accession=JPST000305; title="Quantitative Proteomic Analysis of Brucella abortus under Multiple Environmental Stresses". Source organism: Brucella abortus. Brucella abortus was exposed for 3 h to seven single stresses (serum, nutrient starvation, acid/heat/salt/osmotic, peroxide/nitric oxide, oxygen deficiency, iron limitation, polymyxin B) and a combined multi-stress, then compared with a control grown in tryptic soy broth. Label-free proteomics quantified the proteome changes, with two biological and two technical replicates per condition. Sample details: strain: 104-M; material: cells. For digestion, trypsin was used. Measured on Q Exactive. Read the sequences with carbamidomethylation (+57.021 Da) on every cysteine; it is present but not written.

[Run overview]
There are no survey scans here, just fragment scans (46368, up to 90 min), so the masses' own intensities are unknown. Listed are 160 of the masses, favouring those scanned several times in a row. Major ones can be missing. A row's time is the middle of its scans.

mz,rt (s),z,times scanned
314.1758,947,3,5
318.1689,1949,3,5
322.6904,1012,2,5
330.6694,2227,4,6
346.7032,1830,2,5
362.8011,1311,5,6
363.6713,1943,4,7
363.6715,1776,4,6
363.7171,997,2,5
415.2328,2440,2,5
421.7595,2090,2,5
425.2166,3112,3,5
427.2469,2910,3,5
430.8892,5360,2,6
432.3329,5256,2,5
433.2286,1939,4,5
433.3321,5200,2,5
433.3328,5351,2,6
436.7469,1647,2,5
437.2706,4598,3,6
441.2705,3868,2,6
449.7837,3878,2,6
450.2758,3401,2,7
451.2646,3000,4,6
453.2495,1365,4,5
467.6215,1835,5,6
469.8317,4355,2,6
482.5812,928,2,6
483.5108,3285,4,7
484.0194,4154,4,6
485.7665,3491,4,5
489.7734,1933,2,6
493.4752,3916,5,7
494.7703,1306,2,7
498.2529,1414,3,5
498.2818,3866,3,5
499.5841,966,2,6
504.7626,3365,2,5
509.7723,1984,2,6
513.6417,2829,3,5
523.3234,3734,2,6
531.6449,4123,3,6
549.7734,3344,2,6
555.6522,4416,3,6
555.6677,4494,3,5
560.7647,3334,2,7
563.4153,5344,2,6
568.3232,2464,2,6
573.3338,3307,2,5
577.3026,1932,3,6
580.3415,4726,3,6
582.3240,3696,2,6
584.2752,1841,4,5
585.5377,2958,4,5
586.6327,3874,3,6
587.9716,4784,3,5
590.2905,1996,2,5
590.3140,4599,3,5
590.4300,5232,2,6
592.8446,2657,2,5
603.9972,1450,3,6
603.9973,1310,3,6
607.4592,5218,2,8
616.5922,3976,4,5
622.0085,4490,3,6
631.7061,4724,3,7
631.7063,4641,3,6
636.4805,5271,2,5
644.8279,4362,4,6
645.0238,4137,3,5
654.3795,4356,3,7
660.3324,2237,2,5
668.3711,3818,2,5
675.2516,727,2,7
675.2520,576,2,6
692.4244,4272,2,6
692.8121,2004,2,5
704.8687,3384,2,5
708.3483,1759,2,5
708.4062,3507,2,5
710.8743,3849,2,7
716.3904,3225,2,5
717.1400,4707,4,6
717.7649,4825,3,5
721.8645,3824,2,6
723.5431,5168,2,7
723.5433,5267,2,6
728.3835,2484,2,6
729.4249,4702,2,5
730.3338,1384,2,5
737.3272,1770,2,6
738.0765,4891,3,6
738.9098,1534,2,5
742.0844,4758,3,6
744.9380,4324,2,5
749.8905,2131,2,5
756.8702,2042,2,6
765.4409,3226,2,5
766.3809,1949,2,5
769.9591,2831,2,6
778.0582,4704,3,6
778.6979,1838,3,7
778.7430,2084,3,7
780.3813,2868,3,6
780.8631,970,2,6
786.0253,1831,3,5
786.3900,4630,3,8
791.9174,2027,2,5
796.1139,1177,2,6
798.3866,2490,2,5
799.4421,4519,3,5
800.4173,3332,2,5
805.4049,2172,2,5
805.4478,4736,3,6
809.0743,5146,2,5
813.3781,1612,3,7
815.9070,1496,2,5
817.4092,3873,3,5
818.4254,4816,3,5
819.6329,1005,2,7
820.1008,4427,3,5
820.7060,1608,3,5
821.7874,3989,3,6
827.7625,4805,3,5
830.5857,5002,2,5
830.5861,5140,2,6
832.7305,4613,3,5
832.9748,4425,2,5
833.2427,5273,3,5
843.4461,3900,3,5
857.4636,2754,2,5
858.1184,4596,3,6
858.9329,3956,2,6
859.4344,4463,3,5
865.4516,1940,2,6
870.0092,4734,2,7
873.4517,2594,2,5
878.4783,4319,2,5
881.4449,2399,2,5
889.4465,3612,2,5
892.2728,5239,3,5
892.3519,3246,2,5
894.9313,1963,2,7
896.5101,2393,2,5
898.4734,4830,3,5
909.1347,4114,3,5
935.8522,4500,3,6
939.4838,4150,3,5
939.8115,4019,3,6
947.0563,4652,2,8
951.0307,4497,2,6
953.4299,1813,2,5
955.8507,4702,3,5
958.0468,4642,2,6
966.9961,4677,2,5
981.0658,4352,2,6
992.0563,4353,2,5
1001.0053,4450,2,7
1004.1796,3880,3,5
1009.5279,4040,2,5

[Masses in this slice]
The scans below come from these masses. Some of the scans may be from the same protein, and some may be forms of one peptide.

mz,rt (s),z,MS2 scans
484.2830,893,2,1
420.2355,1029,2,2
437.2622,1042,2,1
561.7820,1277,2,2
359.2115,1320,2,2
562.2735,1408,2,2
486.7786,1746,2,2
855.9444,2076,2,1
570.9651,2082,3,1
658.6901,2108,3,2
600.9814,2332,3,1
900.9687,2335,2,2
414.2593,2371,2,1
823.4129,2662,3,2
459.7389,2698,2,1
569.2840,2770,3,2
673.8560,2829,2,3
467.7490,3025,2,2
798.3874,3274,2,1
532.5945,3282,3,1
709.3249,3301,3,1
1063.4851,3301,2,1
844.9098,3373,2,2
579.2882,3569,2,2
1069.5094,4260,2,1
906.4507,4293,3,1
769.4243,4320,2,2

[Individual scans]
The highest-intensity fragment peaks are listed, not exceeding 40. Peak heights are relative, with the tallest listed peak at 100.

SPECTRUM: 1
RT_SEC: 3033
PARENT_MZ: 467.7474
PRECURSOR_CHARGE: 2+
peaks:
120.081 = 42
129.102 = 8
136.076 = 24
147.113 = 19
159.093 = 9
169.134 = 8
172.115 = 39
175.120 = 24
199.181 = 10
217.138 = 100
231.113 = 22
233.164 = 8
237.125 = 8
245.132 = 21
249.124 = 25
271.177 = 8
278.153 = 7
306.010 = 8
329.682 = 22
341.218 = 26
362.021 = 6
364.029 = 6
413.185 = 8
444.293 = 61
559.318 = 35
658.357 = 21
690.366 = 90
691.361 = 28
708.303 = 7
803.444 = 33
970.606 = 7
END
Best match: MLMDGVLR
Match probability: 99%
Protein: Acetyltransferase, GNAT family (BruAb1_2125, Q57AB3)
Peak assignments:
a2	217.138
y6	690.366
y4	444.293
y5	559.318
y7	803.444
y1	175.120
b2	245.132
y2-NH3	271.177

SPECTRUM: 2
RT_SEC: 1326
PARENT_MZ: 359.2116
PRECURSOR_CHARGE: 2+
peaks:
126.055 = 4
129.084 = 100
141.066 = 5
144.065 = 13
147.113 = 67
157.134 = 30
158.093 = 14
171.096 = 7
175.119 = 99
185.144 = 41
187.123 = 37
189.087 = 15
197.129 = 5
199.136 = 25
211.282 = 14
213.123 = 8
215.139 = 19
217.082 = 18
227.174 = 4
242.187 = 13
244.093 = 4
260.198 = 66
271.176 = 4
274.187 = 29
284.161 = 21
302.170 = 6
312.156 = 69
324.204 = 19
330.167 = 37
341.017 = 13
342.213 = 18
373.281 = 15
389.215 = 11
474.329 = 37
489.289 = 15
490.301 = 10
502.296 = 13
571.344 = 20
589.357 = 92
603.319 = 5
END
Best match: GADTIIK
Match probability: 99%
Protein: Lytic murein transglycosylase, hypothetical (BruAb1_1807, Q57B61)
Peak assignments:
y5	589.357
DTI-H2O internal	312.156
y1	147.113
y2	260.198
DTI internal	330.167
y4	474.329
y5-H2O	571.344
y3	373.281
y2-H2O	242.187
b3	244.093

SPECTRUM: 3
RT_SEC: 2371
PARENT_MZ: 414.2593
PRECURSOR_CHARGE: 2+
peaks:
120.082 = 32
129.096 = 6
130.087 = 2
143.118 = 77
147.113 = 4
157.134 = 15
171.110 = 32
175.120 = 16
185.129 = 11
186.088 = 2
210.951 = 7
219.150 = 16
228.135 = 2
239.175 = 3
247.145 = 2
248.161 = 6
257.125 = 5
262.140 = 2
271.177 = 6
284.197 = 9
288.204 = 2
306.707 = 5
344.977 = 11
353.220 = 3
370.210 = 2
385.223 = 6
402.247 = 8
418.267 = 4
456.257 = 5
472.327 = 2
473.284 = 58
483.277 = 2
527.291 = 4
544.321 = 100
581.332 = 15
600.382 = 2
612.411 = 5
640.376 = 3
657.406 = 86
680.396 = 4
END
Best match: GILAANLR
Match probability: 99%
Protein: Beta-ketoacyl-[acyl-carrier-protein] synthase III (fabH, Q57DX4)
Peak assignments:
y5	544.321
y6	657.406
a2	143.118
y4	473.284
y1	175.120
LA-CO internal	157.134
LA internal	185.129
b3	284.197
y3	402.247
y3-NH3	385.223
y2-NH3	271.177
y4-NH3	456.257
AAN internal	257.125
y5-NH3	527.291
y6-NH3	640.376
LAAN internal	370.210
y2	288.204
AN internal	186.088
NL internal	228.135

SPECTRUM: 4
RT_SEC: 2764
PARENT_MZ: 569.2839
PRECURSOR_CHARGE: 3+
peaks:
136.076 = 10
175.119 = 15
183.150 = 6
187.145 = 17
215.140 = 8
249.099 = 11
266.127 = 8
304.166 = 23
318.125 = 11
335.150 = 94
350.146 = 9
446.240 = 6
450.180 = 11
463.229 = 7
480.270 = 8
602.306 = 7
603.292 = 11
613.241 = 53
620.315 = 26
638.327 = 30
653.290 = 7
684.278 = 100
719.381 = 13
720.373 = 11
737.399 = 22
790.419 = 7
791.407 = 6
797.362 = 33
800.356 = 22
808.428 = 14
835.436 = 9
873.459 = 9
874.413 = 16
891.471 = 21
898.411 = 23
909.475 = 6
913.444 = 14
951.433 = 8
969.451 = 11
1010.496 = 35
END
Best match: QHTLSAVATLAYDCR
Match probability: 99%
Protein: Lytic murein transglycosylase, hypothetical (BruAb1_1807, Q57B61)
Peak assignments:
y5	684.278
y2	335.150
y4	613.241
y6	797.362
b6	638.327
b6-H2O	620.315
y7	898.411
b7	737.399
b9-H2O	891.471
TL-CO internal	187.145
y1	175.119
b8	808.428
b7-H2O	719.381
y2-NH3	318.125
y8	969.451
y3	450.180
b2-NH3	249.099
b7-NH3	720.373
Imm-Y	136.076
b3-NH3	350.146
b2	266.127
TL internal	215.140
y8-H2O	951.433
b4-NH3	463.229
b8-H2O	790.419
b9	909.475
b9-H2O^2	446.240
b8-NH3	791.407

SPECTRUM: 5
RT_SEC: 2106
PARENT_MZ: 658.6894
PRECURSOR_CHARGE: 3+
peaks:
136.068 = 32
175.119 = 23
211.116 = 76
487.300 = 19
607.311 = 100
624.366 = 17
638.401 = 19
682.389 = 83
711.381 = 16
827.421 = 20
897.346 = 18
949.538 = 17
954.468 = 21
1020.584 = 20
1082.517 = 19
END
Best match: RPVSIEPLGAQDSHAIQR
Match probability: 90%
Protein: Acetyltransferase, GNAT family (BruAb1_2125, Q57AB3)
Peak assignments:
b6	682.389
y1	175.119
y8	954.468
b10	1020.584
y10	1082.517
y4	487.300
y5	624.366
b9	949.538
y6	711.381

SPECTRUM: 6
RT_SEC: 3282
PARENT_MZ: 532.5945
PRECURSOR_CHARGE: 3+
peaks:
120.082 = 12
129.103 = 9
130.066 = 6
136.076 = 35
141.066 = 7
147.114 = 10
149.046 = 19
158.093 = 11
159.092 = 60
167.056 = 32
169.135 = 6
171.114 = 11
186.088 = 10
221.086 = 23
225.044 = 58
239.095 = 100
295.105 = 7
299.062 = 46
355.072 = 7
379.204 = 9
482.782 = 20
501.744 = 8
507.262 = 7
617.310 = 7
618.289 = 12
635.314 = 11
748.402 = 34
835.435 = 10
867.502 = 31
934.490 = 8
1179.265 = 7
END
Best match: NAAGYNAWLQQTMK
Match probability: 99%
Protein: Lytic murein transglycosylase, hypothetical (BruAb1_1807, Q57B61)
Peak assignments:
Imm-W	159.092
Imm-Y	136.076
y6	748.402
y5-NH3	618.289
a2	158.093
y5	635.314
b2	186.088
y1	147.114
y1-H2O	129.103
y3	379.204
y7	934.490
y5-H2O	617.310
y4	507.262

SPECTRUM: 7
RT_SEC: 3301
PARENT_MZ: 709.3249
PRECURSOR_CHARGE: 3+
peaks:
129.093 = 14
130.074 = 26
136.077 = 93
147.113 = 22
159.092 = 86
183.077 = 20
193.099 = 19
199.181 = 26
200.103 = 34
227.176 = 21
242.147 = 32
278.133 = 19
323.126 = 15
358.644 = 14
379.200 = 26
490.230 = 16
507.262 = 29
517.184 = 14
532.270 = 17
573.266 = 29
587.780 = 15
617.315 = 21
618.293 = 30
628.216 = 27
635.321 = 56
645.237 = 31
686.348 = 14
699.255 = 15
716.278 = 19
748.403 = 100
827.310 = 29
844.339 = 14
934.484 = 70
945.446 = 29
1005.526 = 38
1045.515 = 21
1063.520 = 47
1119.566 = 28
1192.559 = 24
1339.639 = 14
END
Against scan 6, this peptide measures about 530.19 Da heavier. Shared peaks include scan 6's y1, y3, y4, y5, y6 and y7. Shifted by that mass: that scan's b2 to 716.278 (b7 here).
Best match: AQCGNNAAGYNAWLQQTMK
Match probability: 99%
Protein: Lytic murein transglycosylase, hypothetical (BruAb1_1807, Q57B61)
Peak assignments:
y6	748.403
Imm-Y	136.077
Imm-W	159.092
y7	934.484
y5	635.321
y8	1005.526
b2	200.103
b6	645.237
y5-NH3	618.293
y4	507.262
b9-NH3	827.310
y9	1119.566
b6-NH3	628.216
y3	379.200
y1	147.113
y5-H2O	617.315
b2-NH3	183.077
b7	716.278
y4-NH3	490.230
b7-NH3	699.255
y11	1339.639
b9	844.339

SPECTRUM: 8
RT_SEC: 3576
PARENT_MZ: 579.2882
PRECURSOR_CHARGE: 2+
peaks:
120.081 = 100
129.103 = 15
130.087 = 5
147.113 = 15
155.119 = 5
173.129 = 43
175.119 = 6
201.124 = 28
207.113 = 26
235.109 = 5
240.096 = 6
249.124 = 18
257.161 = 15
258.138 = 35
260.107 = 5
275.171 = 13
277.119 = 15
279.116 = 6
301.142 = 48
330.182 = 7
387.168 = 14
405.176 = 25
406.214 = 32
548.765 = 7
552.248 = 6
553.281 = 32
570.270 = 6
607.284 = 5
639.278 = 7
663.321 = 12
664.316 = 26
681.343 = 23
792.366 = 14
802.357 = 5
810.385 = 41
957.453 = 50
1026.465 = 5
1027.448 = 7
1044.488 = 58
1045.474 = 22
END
Best match: LSFEQFMQK
Match probability: 99%
Protein: Lytic murein transglycosylase, hypothetical (BruAb1_1807, Q57B61)
Peak assignments:
Imm-F	120.081
y8	1044.488
y7	957.453
a2	173.129
y6	810.385
y3	406.214
y4	553.281
b2	201.124
y5-NH3	664.316
SF-CO internal	207.113
FEQ internal	405.176
y5	681.343
FE-CO internal	249.124
FE internal	277.119
y1	147.113
y2-H2O	257.161
y1-H2O	129.103
y6-H2O	792.366
FEQ-H2O internal	387.168
y2	275.171
b3-H2O	330.182
y8-NH3	1027.448
FEQF internal	552.248
FM internal	279.116
y1-NH3	130.087
SF internal	235.109
y8-H2O	1026.465
MQ internal	260.107

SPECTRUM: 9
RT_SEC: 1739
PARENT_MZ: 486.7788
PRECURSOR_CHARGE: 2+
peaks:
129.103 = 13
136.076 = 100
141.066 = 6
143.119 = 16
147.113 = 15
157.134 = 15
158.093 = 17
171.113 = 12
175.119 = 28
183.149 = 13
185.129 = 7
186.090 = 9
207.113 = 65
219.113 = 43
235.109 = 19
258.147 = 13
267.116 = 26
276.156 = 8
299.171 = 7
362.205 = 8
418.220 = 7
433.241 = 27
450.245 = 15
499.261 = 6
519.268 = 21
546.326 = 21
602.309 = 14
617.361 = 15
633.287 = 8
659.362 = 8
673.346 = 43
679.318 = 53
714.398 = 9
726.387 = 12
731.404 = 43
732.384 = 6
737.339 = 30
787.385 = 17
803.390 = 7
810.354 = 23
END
Best match: AGINALANTK
Match probability: 99%
Protein: Lytic murein transglycosylase, hypothetical (BruAb1_1807, Q57B61)
Peak assignments:
y7	731.404
y4	433.241
y5	546.326
y1	147.113
y6	617.361
y1-H2O	129.103
y3	362.205

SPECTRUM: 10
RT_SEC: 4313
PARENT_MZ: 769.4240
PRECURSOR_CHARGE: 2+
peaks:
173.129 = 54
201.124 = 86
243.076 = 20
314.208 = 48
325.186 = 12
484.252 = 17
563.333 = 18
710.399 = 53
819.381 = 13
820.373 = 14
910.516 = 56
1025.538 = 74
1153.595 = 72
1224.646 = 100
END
Best match: SLIAQDTVFGFIAR
Match probability: 99%
Protein: Acetyltransferase, GNAT family (BruAb1_2125, Q57AB3)
Peak assignments:
y11	1224.646
b2	201.124
y9	1025.538
y10	1153.595
y8	910.516
a2	173.129
y6	710.399
b3	314.208
y5	563.333

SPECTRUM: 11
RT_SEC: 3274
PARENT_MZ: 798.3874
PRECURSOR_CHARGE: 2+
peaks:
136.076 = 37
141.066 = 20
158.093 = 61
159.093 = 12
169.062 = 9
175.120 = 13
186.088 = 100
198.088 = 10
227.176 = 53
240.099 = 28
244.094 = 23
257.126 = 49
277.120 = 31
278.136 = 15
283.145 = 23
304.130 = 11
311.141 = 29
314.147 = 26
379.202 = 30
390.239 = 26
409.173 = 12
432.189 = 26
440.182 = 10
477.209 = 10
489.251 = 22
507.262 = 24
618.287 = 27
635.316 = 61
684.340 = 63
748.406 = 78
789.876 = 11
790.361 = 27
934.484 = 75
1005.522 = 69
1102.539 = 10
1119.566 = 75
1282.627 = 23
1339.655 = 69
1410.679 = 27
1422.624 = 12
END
The same neutral mass as scan 6, in a different charge state and at about the same time. Shared peaks include that scan's b2, y3, y4, y5, y6 and y7.
Best match: NAAGYNAWLQQTMK
Match probability: 99%
Protein: Lytic murein transglycosylase, hypothetical (BruAb1_1807, Q57B61)
Peak assignments:
b2	186.088
y6	748.406
y7	934.484
y9	1119.566
y8	1005.522
y11	1339.655
a2	158.093
y5	635.316
b3	257.126
Imm-Y	136.076
y3	379.202
b3-NH3	240.099
y12	1410.679
y5-NH3	618.287
b4	314.147
y4	507.262
y10	1282.627
y4-H2O	489.251
Imm-W	159.093
parent-NH3^2	789.876
b5	477.209
y9-NH3	1102.539
b2-NH3	169.062

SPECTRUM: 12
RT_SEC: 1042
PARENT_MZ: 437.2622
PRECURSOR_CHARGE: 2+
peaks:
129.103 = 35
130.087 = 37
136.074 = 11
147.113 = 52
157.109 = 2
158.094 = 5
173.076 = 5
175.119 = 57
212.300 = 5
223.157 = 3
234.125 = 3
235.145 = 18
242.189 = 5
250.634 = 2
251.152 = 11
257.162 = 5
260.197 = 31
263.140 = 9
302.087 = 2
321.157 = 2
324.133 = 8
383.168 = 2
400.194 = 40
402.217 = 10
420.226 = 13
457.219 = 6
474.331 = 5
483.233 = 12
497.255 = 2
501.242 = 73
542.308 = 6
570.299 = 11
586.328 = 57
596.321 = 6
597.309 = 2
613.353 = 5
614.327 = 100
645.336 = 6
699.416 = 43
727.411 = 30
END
Compared with scan 2, the neutral mass is about 156.10 Da heavier. Recurring here: that scan's y1, y2 and y4. Shifted by that mass: scan 2's b3 to 400.194 (b4 here).
Best match: RGADTIIK
Match probability: 99%
Protein: Lytic murein transglycosylase, hypothetical (BruAb1_1807, Q57B61)
Peak assignments:
b6	614.327
b5	501.242
a6	586.328
y1	147.113
a7	699.416
b4	400.194
y1-NH3	130.087
y1-H2O	129.103
y2	260.197
b7	727.411
b5-H2O	483.233
b6-H2O	596.321
y2-H2O	242.189
y4	474.331
b4-NH3	383.168

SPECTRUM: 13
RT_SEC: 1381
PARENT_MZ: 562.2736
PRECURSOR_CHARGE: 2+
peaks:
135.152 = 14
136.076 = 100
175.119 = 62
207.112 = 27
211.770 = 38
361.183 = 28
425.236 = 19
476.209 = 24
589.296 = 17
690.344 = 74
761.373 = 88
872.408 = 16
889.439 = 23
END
Best match: YAQATIN(deam)ADR
Match probability: 99%
Protein: Lytic murein transglycosylase, hypothetical (BruAb1_1807, Q57B61)
Peak assignments:
Imm-Y	136.076
y6	690.344
y1	175.119
y3	361.183
a2	207.112
y4	476.209
y8	889.439
y5	589.296
y8-NH3	872.408

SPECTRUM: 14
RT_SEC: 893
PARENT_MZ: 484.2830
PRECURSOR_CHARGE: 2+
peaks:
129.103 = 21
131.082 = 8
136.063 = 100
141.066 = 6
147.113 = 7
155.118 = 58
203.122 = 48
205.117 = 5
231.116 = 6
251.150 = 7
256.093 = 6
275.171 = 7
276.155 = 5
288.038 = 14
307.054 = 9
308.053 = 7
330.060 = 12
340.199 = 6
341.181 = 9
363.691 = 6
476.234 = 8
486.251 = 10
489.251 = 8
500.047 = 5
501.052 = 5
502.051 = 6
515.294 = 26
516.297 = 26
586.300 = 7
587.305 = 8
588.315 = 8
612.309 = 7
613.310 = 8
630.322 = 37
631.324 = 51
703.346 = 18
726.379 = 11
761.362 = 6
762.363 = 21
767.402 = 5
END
Best match: KLHIAEEK
Match probability: 90%
Protein: Beta-ketoacyl-[acyl-carrier-protein] synthase III (fabH, Q57DX4)
Peak assignments:
y1-H2O	129.103
y6	726.379
y4	476.234
y1	147.113
y6^2	363.691
y2	276.155

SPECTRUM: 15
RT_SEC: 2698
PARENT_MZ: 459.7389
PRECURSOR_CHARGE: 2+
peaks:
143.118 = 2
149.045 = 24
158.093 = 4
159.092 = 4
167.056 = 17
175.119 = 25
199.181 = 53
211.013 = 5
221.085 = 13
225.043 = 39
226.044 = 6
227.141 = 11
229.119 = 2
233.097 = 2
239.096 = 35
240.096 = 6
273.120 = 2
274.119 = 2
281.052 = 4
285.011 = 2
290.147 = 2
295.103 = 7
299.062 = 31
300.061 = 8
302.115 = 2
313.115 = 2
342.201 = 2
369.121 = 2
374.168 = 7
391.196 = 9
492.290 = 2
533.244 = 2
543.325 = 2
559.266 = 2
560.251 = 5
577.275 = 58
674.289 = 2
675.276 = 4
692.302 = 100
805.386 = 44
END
Best match: ILDWTDR
Match probability: 99%
Protein: Beta-ketoacyl-[acyl-carrier-protein] synthase III (fabH, Q57DX4)
Peak assignments:
y5	692.302
y4	577.275
a2	199.181
y6	805.386
y1	175.119
y3	391.196
y3-NH3	374.168
y4-NH3	560.251
y5-NH3	675.276
y1-NH3	158.093
Imm-W	159.092
b3	342.201
DW internal	302.115
DW-CO internal	274.119
y2-NH3	273.120
y5-H2O	674.289
y4-H2O	559.266
y2	290.147
LD internal	229.119

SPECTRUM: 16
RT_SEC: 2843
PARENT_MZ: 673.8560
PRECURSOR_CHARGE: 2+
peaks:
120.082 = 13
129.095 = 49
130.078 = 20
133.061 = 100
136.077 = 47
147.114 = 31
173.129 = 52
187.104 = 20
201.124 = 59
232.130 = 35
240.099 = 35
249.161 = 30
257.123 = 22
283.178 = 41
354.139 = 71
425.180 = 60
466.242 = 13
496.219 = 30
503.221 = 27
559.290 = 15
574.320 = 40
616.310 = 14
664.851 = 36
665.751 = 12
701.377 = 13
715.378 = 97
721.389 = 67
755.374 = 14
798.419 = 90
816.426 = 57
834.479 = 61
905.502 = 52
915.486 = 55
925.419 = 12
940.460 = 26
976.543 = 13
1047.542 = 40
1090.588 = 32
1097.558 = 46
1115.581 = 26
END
Best match: QQNAALFANIEK
Match probability: 99%
Protein: Lytic murein transglycosylase, hypothetical (BruAb1_1807, Q57B61)
Peak assignments:
b3-NH3	354.139
y6	721.389
y7	834.479
b4-NH3	425.180
y8	905.502
y5	574.320
parent-H2O^2	664.851
b2-NH3	240.099
y10	1090.588
y1	147.114
b5-NH3	496.219
b9-H2O	940.460
b2	257.123
b7-H2O	755.374
Imm-F	120.082
y9	976.543

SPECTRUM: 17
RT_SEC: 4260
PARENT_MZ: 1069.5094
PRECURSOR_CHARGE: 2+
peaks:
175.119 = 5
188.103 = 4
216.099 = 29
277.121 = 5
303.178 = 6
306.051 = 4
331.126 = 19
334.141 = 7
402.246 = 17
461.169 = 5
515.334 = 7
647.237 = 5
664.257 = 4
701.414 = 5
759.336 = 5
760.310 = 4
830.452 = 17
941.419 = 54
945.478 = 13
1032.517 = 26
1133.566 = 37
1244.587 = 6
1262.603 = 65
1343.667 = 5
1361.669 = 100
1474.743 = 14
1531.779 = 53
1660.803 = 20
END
Best match: NTDFEGIVETSDEWIVQR
Match probability: 99%
Protein: Beta-ketoacyl-[acyl-carrier-protein] synthase III (fabH, Q57DX4)
Peak assignments:
y11	1361.669
y10	1262.603
y13	1531.779
y9	1133.566
b2	216.099
y8	1032.517
y14	1660.803
b3	331.126
y3	402.246
y6	830.452
y12	1474.743
y7	945.478
FEG internal	334.141
y4	515.334
y2	303.178
y10-H2O	1244.587
y1	175.119
b6-NH3	647.237
b4-NH3	461.169
y11-H2O	1343.667
b7-H2O	759.336
y5	701.414
FE internal	277.121
b7-NH3	760.310
b6	664.257
a2	188.103

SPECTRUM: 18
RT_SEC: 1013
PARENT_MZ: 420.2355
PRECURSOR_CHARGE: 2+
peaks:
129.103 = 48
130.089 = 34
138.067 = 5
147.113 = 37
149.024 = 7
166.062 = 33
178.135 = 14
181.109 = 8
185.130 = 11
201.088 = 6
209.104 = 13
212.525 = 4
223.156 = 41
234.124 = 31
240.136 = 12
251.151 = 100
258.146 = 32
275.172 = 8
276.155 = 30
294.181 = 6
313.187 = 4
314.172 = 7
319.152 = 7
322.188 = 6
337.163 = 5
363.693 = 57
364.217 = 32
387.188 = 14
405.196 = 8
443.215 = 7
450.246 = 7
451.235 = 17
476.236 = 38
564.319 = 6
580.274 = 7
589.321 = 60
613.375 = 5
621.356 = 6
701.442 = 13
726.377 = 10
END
Against scan 14, this peptide measures about 128.10 Da lighter. Shared peaks include scan 14's y1, y2, y4, y6 and y6^2.
Best match: LHIAEEK
Match probability: 99%
Protein: Beta-ketoacyl-[acyl-carrier-protein] synthase III (fabH, Q57DX4)
Peak assignments:
b2	251.151
y5	589.321
y6^2	363.693
y1-H2O	129.103
a2	223.156
y4	476.236
y1	147.113
y2-H2O	258.146
y2	276.155
HIAE internal	451.235
y3-H2O	387.188
IA internal	185.130
y6	726.377
y3	405.196
IAE internal	314.172
IAEE internal	443.215
AE internal	201.088
b5	564.319
HIA internal	322.188

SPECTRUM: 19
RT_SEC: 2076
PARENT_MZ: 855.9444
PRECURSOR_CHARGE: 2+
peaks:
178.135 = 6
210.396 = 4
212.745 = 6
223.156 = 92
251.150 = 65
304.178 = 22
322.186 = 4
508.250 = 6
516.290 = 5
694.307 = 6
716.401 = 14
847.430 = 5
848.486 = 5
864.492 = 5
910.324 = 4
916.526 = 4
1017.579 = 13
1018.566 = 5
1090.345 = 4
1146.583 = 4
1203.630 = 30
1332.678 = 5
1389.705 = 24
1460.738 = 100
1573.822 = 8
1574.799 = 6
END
Best match: HIAGEGETTVSLGAAAAR
Match probability: 99%
Protein: Beta-ketoacyl-[acyl-carrier-protein] synthase III (fabH, Q57DX4)
Peak assignments:
y16	1460.738
a2	223.156
b2	251.150
y13	1203.630
y15	1389.705
b3-H2O	304.178
y8	716.401
y11	1017.579
y17	1573.822
b7	694.307
b5	508.250
y6	516.290
parent-NH3^2	847.430
y14	1332.678
y10	916.526
b3	322.186

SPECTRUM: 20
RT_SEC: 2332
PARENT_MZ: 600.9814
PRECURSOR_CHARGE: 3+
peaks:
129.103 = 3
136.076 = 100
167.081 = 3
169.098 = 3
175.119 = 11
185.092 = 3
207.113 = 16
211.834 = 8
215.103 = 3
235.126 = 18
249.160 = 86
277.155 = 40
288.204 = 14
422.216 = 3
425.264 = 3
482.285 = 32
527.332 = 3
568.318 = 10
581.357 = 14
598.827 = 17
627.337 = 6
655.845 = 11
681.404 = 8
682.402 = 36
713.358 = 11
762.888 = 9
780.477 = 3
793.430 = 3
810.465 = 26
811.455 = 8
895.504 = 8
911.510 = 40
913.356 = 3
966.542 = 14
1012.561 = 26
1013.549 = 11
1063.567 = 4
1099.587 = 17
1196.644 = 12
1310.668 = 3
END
Best match: LYVDGGPSTTQTVGHLR
Match probability: 99%
Protein: Beta-ketoacyl-[acyl-carrier-protein] synthase III (fabH, Q57DX4)
Peak assignments:
Imm-Y	136.076
a2	249.160
y8	911.510
b2	277.155
y6	682.402
y4	482.285
y7	810.465
y9	1012.561
y11^2	598.827
y10	1099.587
y2	288.204
y5	581.357
y11	1196.644
y1	175.119
y13^2	655.845
y14^2	713.358
y15^2	762.888
y12^2	627.337
VD internal	215.103
PS internal	185.092
y13	1310.668
y7-NH3	793.430
PS-H2O internal	167.081
y3	425.264

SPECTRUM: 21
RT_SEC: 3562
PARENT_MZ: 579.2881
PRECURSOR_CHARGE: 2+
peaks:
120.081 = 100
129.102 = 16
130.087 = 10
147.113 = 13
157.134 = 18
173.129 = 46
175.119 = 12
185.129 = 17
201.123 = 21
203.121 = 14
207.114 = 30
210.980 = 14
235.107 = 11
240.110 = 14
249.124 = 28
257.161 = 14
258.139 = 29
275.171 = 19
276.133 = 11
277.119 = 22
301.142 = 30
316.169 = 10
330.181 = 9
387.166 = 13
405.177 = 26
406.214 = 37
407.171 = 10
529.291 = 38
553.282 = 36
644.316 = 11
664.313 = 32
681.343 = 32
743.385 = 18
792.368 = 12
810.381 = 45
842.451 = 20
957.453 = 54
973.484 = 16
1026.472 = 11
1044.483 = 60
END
Same precursor as scan 8 and at about the same time. Recurring here: scan 8's y1, y2, y3, y4, y5, y6, y7 and y8.
Best match: LSFEQFMQK
Match probability: 99%
Protein: Lytic murein transglycosylase, hypothetical (BruAb1_1807, Q57B61)
Peak assignments:
Imm-F	120.081
y8	1044.483
y7	957.453
a2	173.129
y6	810.381
y3	406.214
y4	553.282
y5	681.343
y5-NH3	664.313
SF-CO internal	207.114
FE-CO internal	249.124
FEQ internal	405.177
FE internal	277.119
b2	201.123
y2	275.171
y1-H2O	129.102
y2-H2O	257.161
FEQ-H2O internal	387.166
y1	147.113
y6-H2O	792.368
y8-H2O	1026.472
SF internal	235.107
QF internal	276.133
y1-NH3	130.087
b3-H2O	330.181

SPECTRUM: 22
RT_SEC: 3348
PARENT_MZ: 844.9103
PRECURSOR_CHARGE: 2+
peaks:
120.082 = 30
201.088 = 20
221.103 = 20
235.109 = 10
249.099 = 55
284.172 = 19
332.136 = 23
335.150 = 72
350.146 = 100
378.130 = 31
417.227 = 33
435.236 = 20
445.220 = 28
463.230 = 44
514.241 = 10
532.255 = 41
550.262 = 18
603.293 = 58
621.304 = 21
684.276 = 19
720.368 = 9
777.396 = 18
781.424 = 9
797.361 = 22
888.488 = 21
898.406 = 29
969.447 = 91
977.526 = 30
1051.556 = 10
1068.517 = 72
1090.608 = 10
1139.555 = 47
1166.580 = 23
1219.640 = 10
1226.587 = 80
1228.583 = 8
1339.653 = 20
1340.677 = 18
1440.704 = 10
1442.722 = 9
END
Compared with scan 4, this peptide measures about 17.02 Da lighter. The peaks in common include that scan's y2, y5, y6, y7 and y8. Shifted by that mass: scan 4's b2 to 249.099, b6 to 621.304, b7 to 720.368.
Best match: (pyro)-QHTLSAVATLAYDCR
Match probability: 99%
Protein: Lytic murein transglycosylase, hypothetical (BruAb1_1807, Q57B61)
Peak assignments:
b3	350.146
y8	969.447
y11	1226.587
y2	335.150
y9	1068.517
b6-H2O	603.293
b2	249.099
y10	1139.555
b4	463.230
b5-H2O	532.255
y7	898.406
b4-H2O	445.220
b3-H2O	332.136
y6	797.361
b6	621.304
a2	221.103
y12	1339.653
a4	435.236
y5	684.276
b5	550.262
AY internal	235.109
y13	1440.704
b7	720.368

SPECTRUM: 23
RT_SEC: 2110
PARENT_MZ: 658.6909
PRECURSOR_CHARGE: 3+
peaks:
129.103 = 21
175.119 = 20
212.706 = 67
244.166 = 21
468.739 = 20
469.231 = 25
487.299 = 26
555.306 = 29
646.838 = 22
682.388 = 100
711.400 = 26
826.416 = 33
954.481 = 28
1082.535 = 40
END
Same precursor as scan 5 and at about the same time. Recurring here: scan 5's b6, y1, y4, y8 and y10.
Best match: RPVSIEPLGAQDSHAIQR
Match probability: 90%
Protein: Acetyltransferase, GNAT family (BruAb1_2125, Q57AB3)
Peak assignments:
b6	682.388
y10	1082.535
y7	826.416
y8	954.481
y4	487.299
y8-NH3^2	469.231
y12^2	646.838
y8-H2O^2	468.739
y1	175.119

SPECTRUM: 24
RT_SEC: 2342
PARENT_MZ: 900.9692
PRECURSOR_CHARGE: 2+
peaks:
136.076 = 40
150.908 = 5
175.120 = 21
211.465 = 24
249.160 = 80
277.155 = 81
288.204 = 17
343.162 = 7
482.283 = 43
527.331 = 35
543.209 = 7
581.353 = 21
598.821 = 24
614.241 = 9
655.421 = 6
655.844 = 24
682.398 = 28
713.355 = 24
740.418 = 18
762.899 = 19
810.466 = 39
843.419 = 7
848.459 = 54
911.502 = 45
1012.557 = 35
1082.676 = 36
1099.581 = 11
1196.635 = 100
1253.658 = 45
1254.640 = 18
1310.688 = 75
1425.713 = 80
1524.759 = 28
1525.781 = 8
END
Same neutral mass as scan 20, at another charge and at about the same time. Recurring here: that scan's y9, y10, y11, y11^2, y13, y13^2, y14^2 and y15^2.
Best match: LYVDGGPSTTQTVGHLR
Match probability: 99%
Protein: Beta-ketoacyl-[acyl-carrier-protein] synthase III (fabH, Q57DX4)
Peak assignments:
y11	1196.635
b2	277.155
a2	249.160
y14	1425.713
y13	1310.688
y12	1253.658
y8	911.502
y4	482.283
Imm-Y	136.076
y7	810.466
y9	1012.557
y15	1524.759
y6	682.398
y13^2	655.844
y11^2	598.821
y14^2	713.355
y1	175.120
y5	581.353
y15^2	762.899
y2	288.204
y10	1099.581
GPST internal	343.162

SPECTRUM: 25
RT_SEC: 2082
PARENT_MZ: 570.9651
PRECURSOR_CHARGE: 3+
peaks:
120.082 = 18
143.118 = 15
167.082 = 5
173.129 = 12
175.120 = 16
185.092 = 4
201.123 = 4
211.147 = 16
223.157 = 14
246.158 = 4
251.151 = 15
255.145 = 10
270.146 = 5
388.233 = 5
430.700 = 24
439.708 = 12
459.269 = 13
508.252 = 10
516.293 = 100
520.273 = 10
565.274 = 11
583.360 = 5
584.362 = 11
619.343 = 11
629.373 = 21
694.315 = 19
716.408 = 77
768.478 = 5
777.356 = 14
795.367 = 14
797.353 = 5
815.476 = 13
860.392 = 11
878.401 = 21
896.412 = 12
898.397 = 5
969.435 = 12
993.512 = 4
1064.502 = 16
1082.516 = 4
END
The same neutral mass as scan 19, in a different charge state and at about the same time. The peaks in common include scan 19's b2, b5, b7, y6 and y8.
Best match: HIAGEGETTVSLGAAAAR
Match probability: 99%
Protein: Beta-ketoacyl-[acyl-carrier-protein] synthase III (fabH, Q57DX4)
Peak assignments:
y6	516.293
y8	716.408
b9-H2O	878.401
y7	629.373
b7	694.315
y1	175.120
b11-H2O	1064.502
b2	251.151
b8-H2O	777.356
a2	223.157
b8	795.367
y5	459.269
y9	815.476
TV-CO internal	173.129
b9-H2O^2	439.708
b9	896.412
b6	565.274
b5	508.252
y4	388.233
TV internal	201.123
b11	1082.516
y2	246.158

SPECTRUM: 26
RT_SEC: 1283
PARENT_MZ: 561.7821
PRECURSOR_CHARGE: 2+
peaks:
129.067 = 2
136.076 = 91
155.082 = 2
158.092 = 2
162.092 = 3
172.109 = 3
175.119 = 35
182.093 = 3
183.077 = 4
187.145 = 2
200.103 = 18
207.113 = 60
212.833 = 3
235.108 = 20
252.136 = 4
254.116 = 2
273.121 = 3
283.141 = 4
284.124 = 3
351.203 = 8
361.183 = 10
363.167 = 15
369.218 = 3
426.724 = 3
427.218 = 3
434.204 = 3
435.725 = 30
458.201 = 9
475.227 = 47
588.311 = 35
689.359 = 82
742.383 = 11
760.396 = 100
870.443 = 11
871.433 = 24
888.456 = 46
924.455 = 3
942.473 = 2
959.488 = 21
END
Compared with scan 13, this peptide measures about 0.98 Da lighter. Recurring here: scan 13's y1 and y3. Shifted by that mass: scan 13's y4 to 475.227, y5 to 588.311, y6 to 689.359, y8 to 888.456.
Best match: YAQATINADR
Match probability: 99%
Protein: Lytic murein transglycosylase, hypothetical (BruAb1_1807, Q57B61)
Peak assignments:
y7	760.396
Imm-Y	136.076
y6	689.359
a2	207.113
y4	475.227
y8	888.456
y5	588.311
y1	175.119
y8-H2O^2	435.725
y8-NH3	871.433
y9	959.488
b2	235.108
AQ internal	200.103
b3	363.167
y8-H2O	870.443
y7-H2O	742.383
y3	361.183
y4-NH3	458.201
y2-NH3	273.121
AQ-CO internal	172.109
b4	434.204
y1-NH3	158.092
y9-NH3	942.473

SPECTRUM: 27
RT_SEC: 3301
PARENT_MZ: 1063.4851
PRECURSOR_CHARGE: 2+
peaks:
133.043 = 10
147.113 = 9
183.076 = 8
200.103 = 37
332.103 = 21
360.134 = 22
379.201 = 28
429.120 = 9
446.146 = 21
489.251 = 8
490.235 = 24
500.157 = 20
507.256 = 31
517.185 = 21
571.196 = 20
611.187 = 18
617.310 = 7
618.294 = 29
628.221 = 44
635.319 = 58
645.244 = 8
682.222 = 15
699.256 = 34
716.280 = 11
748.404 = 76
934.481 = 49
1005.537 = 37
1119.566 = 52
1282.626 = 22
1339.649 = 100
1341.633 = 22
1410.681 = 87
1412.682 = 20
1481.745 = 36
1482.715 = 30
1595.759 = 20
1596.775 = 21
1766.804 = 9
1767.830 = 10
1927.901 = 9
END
The same neutral mass as scan 7, in a different charge state and at about the same time. Shared peaks include that scan's y1, y3, y4, y5, y6, y7, y9 and y11.
Best match: AQCGNNAAGYNAWLQQTMK
Match probability: 99%
Protein: Lytic murein transglycosylase, hypothetical (BruAb1_1807, Q57B61)
Peak assignments:
y11	1339.649
y12	1410.681
y6	748.404
y5	635.319
y9	1119.566
y7	934.481
b6-NH3	628.221
b2	200.103
b7-NH3	699.256
y4	507.256
y5-NH3	618.294
y3	379.201
y4-NH3	490.235
y10	1282.626
b3	360.134
y14 isotope	1596.775
CGN internal	332.103
CGNN internal	446.146
y14	1595.759
b7	716.280
Imm-C(cam)	133.043
y1	147.113
y4-H2O	489.251
b2-NH3	183.076
b6	645.244
y5-H2O	617.310

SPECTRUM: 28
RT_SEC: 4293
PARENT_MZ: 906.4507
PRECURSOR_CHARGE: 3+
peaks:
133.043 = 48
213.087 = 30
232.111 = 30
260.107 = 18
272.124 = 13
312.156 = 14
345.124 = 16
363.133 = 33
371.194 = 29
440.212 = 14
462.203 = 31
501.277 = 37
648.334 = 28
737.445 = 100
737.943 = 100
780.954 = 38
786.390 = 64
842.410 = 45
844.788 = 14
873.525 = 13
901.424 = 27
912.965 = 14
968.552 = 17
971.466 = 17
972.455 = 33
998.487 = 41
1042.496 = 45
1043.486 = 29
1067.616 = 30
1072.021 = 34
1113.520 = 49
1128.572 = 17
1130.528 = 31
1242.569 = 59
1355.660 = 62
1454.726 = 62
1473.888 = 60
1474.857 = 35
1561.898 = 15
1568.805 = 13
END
Best match: TTCVLFGDGAGAIVLEAAEGHGLTSDR
Match probability: 90%
Protein: Beta-ketoacyl-[acyl-carrier-protein] synthase III (fabH, Q57DX4)
Peak assignments:
y14	1454.726
y13	1355.660
y12	1242.569
y11	1113.520
Imm-C(cam)	133.043
y10	1042.496
y8	842.410
y21^2	998.487
y22^2	1072.021
b3	363.133
b4	462.203
y6	648.334
y23^2	1128.572
y9	971.466
b3-H2O	345.124
EAA internal	272.124

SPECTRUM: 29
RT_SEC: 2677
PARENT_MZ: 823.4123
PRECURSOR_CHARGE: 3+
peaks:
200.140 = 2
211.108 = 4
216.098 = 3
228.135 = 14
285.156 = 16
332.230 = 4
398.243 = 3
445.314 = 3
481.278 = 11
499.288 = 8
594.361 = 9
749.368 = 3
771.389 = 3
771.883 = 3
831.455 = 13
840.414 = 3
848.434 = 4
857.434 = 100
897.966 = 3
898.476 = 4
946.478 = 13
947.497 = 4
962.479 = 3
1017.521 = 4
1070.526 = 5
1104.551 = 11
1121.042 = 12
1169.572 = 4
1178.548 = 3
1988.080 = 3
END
Best match: none found

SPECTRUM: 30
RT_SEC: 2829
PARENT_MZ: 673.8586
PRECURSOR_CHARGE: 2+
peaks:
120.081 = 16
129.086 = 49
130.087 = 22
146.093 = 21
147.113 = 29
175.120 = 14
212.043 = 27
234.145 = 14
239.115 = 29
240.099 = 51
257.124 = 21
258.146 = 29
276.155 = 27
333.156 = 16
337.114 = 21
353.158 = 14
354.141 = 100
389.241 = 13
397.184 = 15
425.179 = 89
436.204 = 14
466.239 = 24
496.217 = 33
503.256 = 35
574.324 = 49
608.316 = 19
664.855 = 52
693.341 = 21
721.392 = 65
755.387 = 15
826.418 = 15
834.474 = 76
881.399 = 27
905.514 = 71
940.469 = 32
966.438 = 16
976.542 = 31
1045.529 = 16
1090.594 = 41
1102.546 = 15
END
The same precursor as scan 16 and at about the same time. Recurring here: scan 16's b2, y1, y5, y6, y7, y8, y9 and y10.
Best match: QQNAALFANIEK
Match probability: 99%
Protein: Lytic murein transglycosylase, hypothetical (BruAb1_1807, Q57B61)
Peak assignments:
b3-NH3	354.141
b4-NH3	425.179
y7	834.474
y8	905.514
y6	721.392
parent-H2O^2	664.855
b2-NH3	240.099
y5	574.324
y10	1090.594
b5-NH3	496.217
b9-H2O	940.469
y9	976.542
y2-H2O	258.146
y1	147.113
b2-H2O	239.115
y2	276.155
y1-NH3	130.087
b2	257.124
b6-H2O	608.316
FAN internal	333.156
Imm-F	120.081
b7-H2O	755.387
b8-H2O	826.418
b3-H2O	353.158
y3	389.241

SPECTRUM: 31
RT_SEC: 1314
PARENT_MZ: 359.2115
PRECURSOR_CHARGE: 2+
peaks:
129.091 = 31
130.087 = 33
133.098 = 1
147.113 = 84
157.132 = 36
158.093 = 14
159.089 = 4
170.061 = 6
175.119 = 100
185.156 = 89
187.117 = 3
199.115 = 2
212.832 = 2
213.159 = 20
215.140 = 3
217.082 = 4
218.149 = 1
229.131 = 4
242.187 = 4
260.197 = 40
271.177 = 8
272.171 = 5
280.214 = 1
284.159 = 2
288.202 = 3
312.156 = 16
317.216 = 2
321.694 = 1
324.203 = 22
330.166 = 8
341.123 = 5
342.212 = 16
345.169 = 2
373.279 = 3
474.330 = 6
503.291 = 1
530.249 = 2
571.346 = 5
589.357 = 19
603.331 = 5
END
Same precursor as scan 2 and at about the same time. Recurring here: scan 2's y1, y2, y3, y4 and y5.
Best match: GADTIIK
Match probability: 99%
Protein: Lytic murein transglycosylase, hypothetical (BruAb1_1807, Q57B61)
Peak assignments:
y1	147.113
y2	260.197
y1-NH3	130.087
y5	589.357
DTI-H2O internal	312.156
DTI internal	330.166
y4	474.330
y5-H2O	571.346
y2-H2O	242.187
y3	373.279
y6-H2O^2	321.694

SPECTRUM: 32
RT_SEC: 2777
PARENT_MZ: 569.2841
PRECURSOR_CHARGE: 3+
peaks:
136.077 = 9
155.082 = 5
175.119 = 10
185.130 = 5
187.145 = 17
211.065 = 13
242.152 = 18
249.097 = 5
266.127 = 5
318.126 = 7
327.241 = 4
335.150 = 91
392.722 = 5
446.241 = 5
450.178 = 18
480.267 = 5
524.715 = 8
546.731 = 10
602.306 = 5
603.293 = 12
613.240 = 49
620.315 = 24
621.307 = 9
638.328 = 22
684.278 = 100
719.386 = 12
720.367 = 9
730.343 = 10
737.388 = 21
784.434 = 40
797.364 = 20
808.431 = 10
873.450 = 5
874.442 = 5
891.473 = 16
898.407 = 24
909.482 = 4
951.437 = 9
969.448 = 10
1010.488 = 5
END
Same precursor as scan 4 and at about the same time. The peaks in common include scan 4's y1, y2, y3, y4, y5, y6, y7 and y8.
Best match: QHTLSAVATLAYDCR
Match probability: 99%
Protein: Lytic murein transglycosylase, hypothetical (BruAb1_1807, Q57B61)
Peak assignments:
y5	684.278
y2	335.150
y4	613.240
y7	898.407
b6-H2O	620.315
b6	638.328
b7	737.388
y6	797.364
AVA internal	242.152
y3	450.178
b9-H2O	891.473
b7-H2O	719.386
y1	175.119
b8	808.431
y8	969.448
Imm-Y	136.077
y8-H2O	951.437
b7-NH3	720.367
y2-NH3	318.126
b9-H2O^2	446.241
LA internal	185.130
b2	266.127
b2-NH3	249.097
b9	909.482

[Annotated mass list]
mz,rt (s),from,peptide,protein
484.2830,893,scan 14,KLHIAEEK,fabH
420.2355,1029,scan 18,LHIAEEK,fabH
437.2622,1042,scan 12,RGADTIIK,"Lytic murein transglycosylase, hypothetical (Q57B61)"
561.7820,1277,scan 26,YAQATINADR,"Lytic murein transglycosylase, hypothetical (Q57B61)"
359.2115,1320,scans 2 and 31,GADTIIK,"Lytic murein transglycosylase, hypothetical (Q57B61)"
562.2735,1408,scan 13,YAQATIN(deam)ADR,"Lytic murein transglycosylase, hypothetical (Q57B61)"
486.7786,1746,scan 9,AGINALANTK,"Lytic murein transglycosylase, hypothetical (Q57B61)"
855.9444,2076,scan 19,HIAGEGETTVSLGAAAAR,fabH
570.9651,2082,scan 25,HIAGEGETTVSLGAAAAR,fabH
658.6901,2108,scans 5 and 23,RPVSIEPLGAQDSHAIQR,"Acetyltransferase, GNAT family (Q57AB3)"
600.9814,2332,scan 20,LYVDGGPSTTQTVGHLR,fabH
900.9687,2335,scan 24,LYVDGGPSTTQTVGHLR,fabH
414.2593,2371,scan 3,GILAANLR,fabH
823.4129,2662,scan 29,unlabelled,-
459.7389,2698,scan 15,ILDWTDR,fabH
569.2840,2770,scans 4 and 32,QHTLSAVATLAYDCR,"Lytic murein transglycosylase, hypothetical (Q57B61)"
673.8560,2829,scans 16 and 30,QQNAALFANIEK,"Lytic murein transglycosylase, hypothetical (Q57B61)"
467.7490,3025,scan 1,MLMDGVLR,"Acetyltransferase, GNAT family (Q57AB3)"
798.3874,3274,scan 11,NAAGYNAWLQQTMK,"Lytic murein transglycosylase, hypothetical (Q57B61)"
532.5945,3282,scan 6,NAAGYNAWLQQTMK,"Lytic murein transglycosylase, hypothetical (Q57B61)"
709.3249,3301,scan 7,AQCGNNAAGYNAWLQQTMK,"Lytic murein transglycosylase, hypothetical (Q57B61)"
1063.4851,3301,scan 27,AQCGNNAAGYNAWLQQTMK,"Lytic murein transglycosylase, hypothetical (Q57B61)"
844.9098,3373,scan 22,(pyro)-QHTLSAVATLAYDCR,"Lytic murein transglycosylase, hypothetical (Q57B61)"
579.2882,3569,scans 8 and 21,LSFEQFMQK,"Lytic murein transglycosylase, hypothetical (Q57B61)"
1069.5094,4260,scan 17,NTDFEGIVETSDEWIVQR,fabH
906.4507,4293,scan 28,TTCVLFGDGAGAIVLEAAEGHGLTSDR,fabH
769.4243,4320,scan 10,SLIAQDTVFGFIAR,"Acetyltransferase, GNAT family (Q57AB3)"

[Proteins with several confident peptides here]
- Scans 1, 5, 10 and 23: 3 peptides of Acetyltransferase, GNAT family (BruAb1_2125, Q57AB3). These scans cover residues 12-29, 46-59 and 99-106 of its 166 residues.
- Scans 2, 4, 6, 7, 8, 9, 11, 12, 13, 16, 21, 22, 26, 27, 30, 31 and 32: 9 peptides of Lytic murein transglycosylase, hypothetical (BruAb1_1807, Q57B61). These scans cover residues 30-48, 58-77, 84-100, 107-118 and 144-158 of its 275 residues.
- Scans 3, 14, 15, 17, 18, 19, 20, 24, 25 and 28: 8 peptides of Beta-ketoacyl-[acyl-carrier-protein] synthase III (fabH, Q57DX4). These scans cover residues 20-37, 44-61, 146-187, 196-212 and 263-270 of its 323 residues.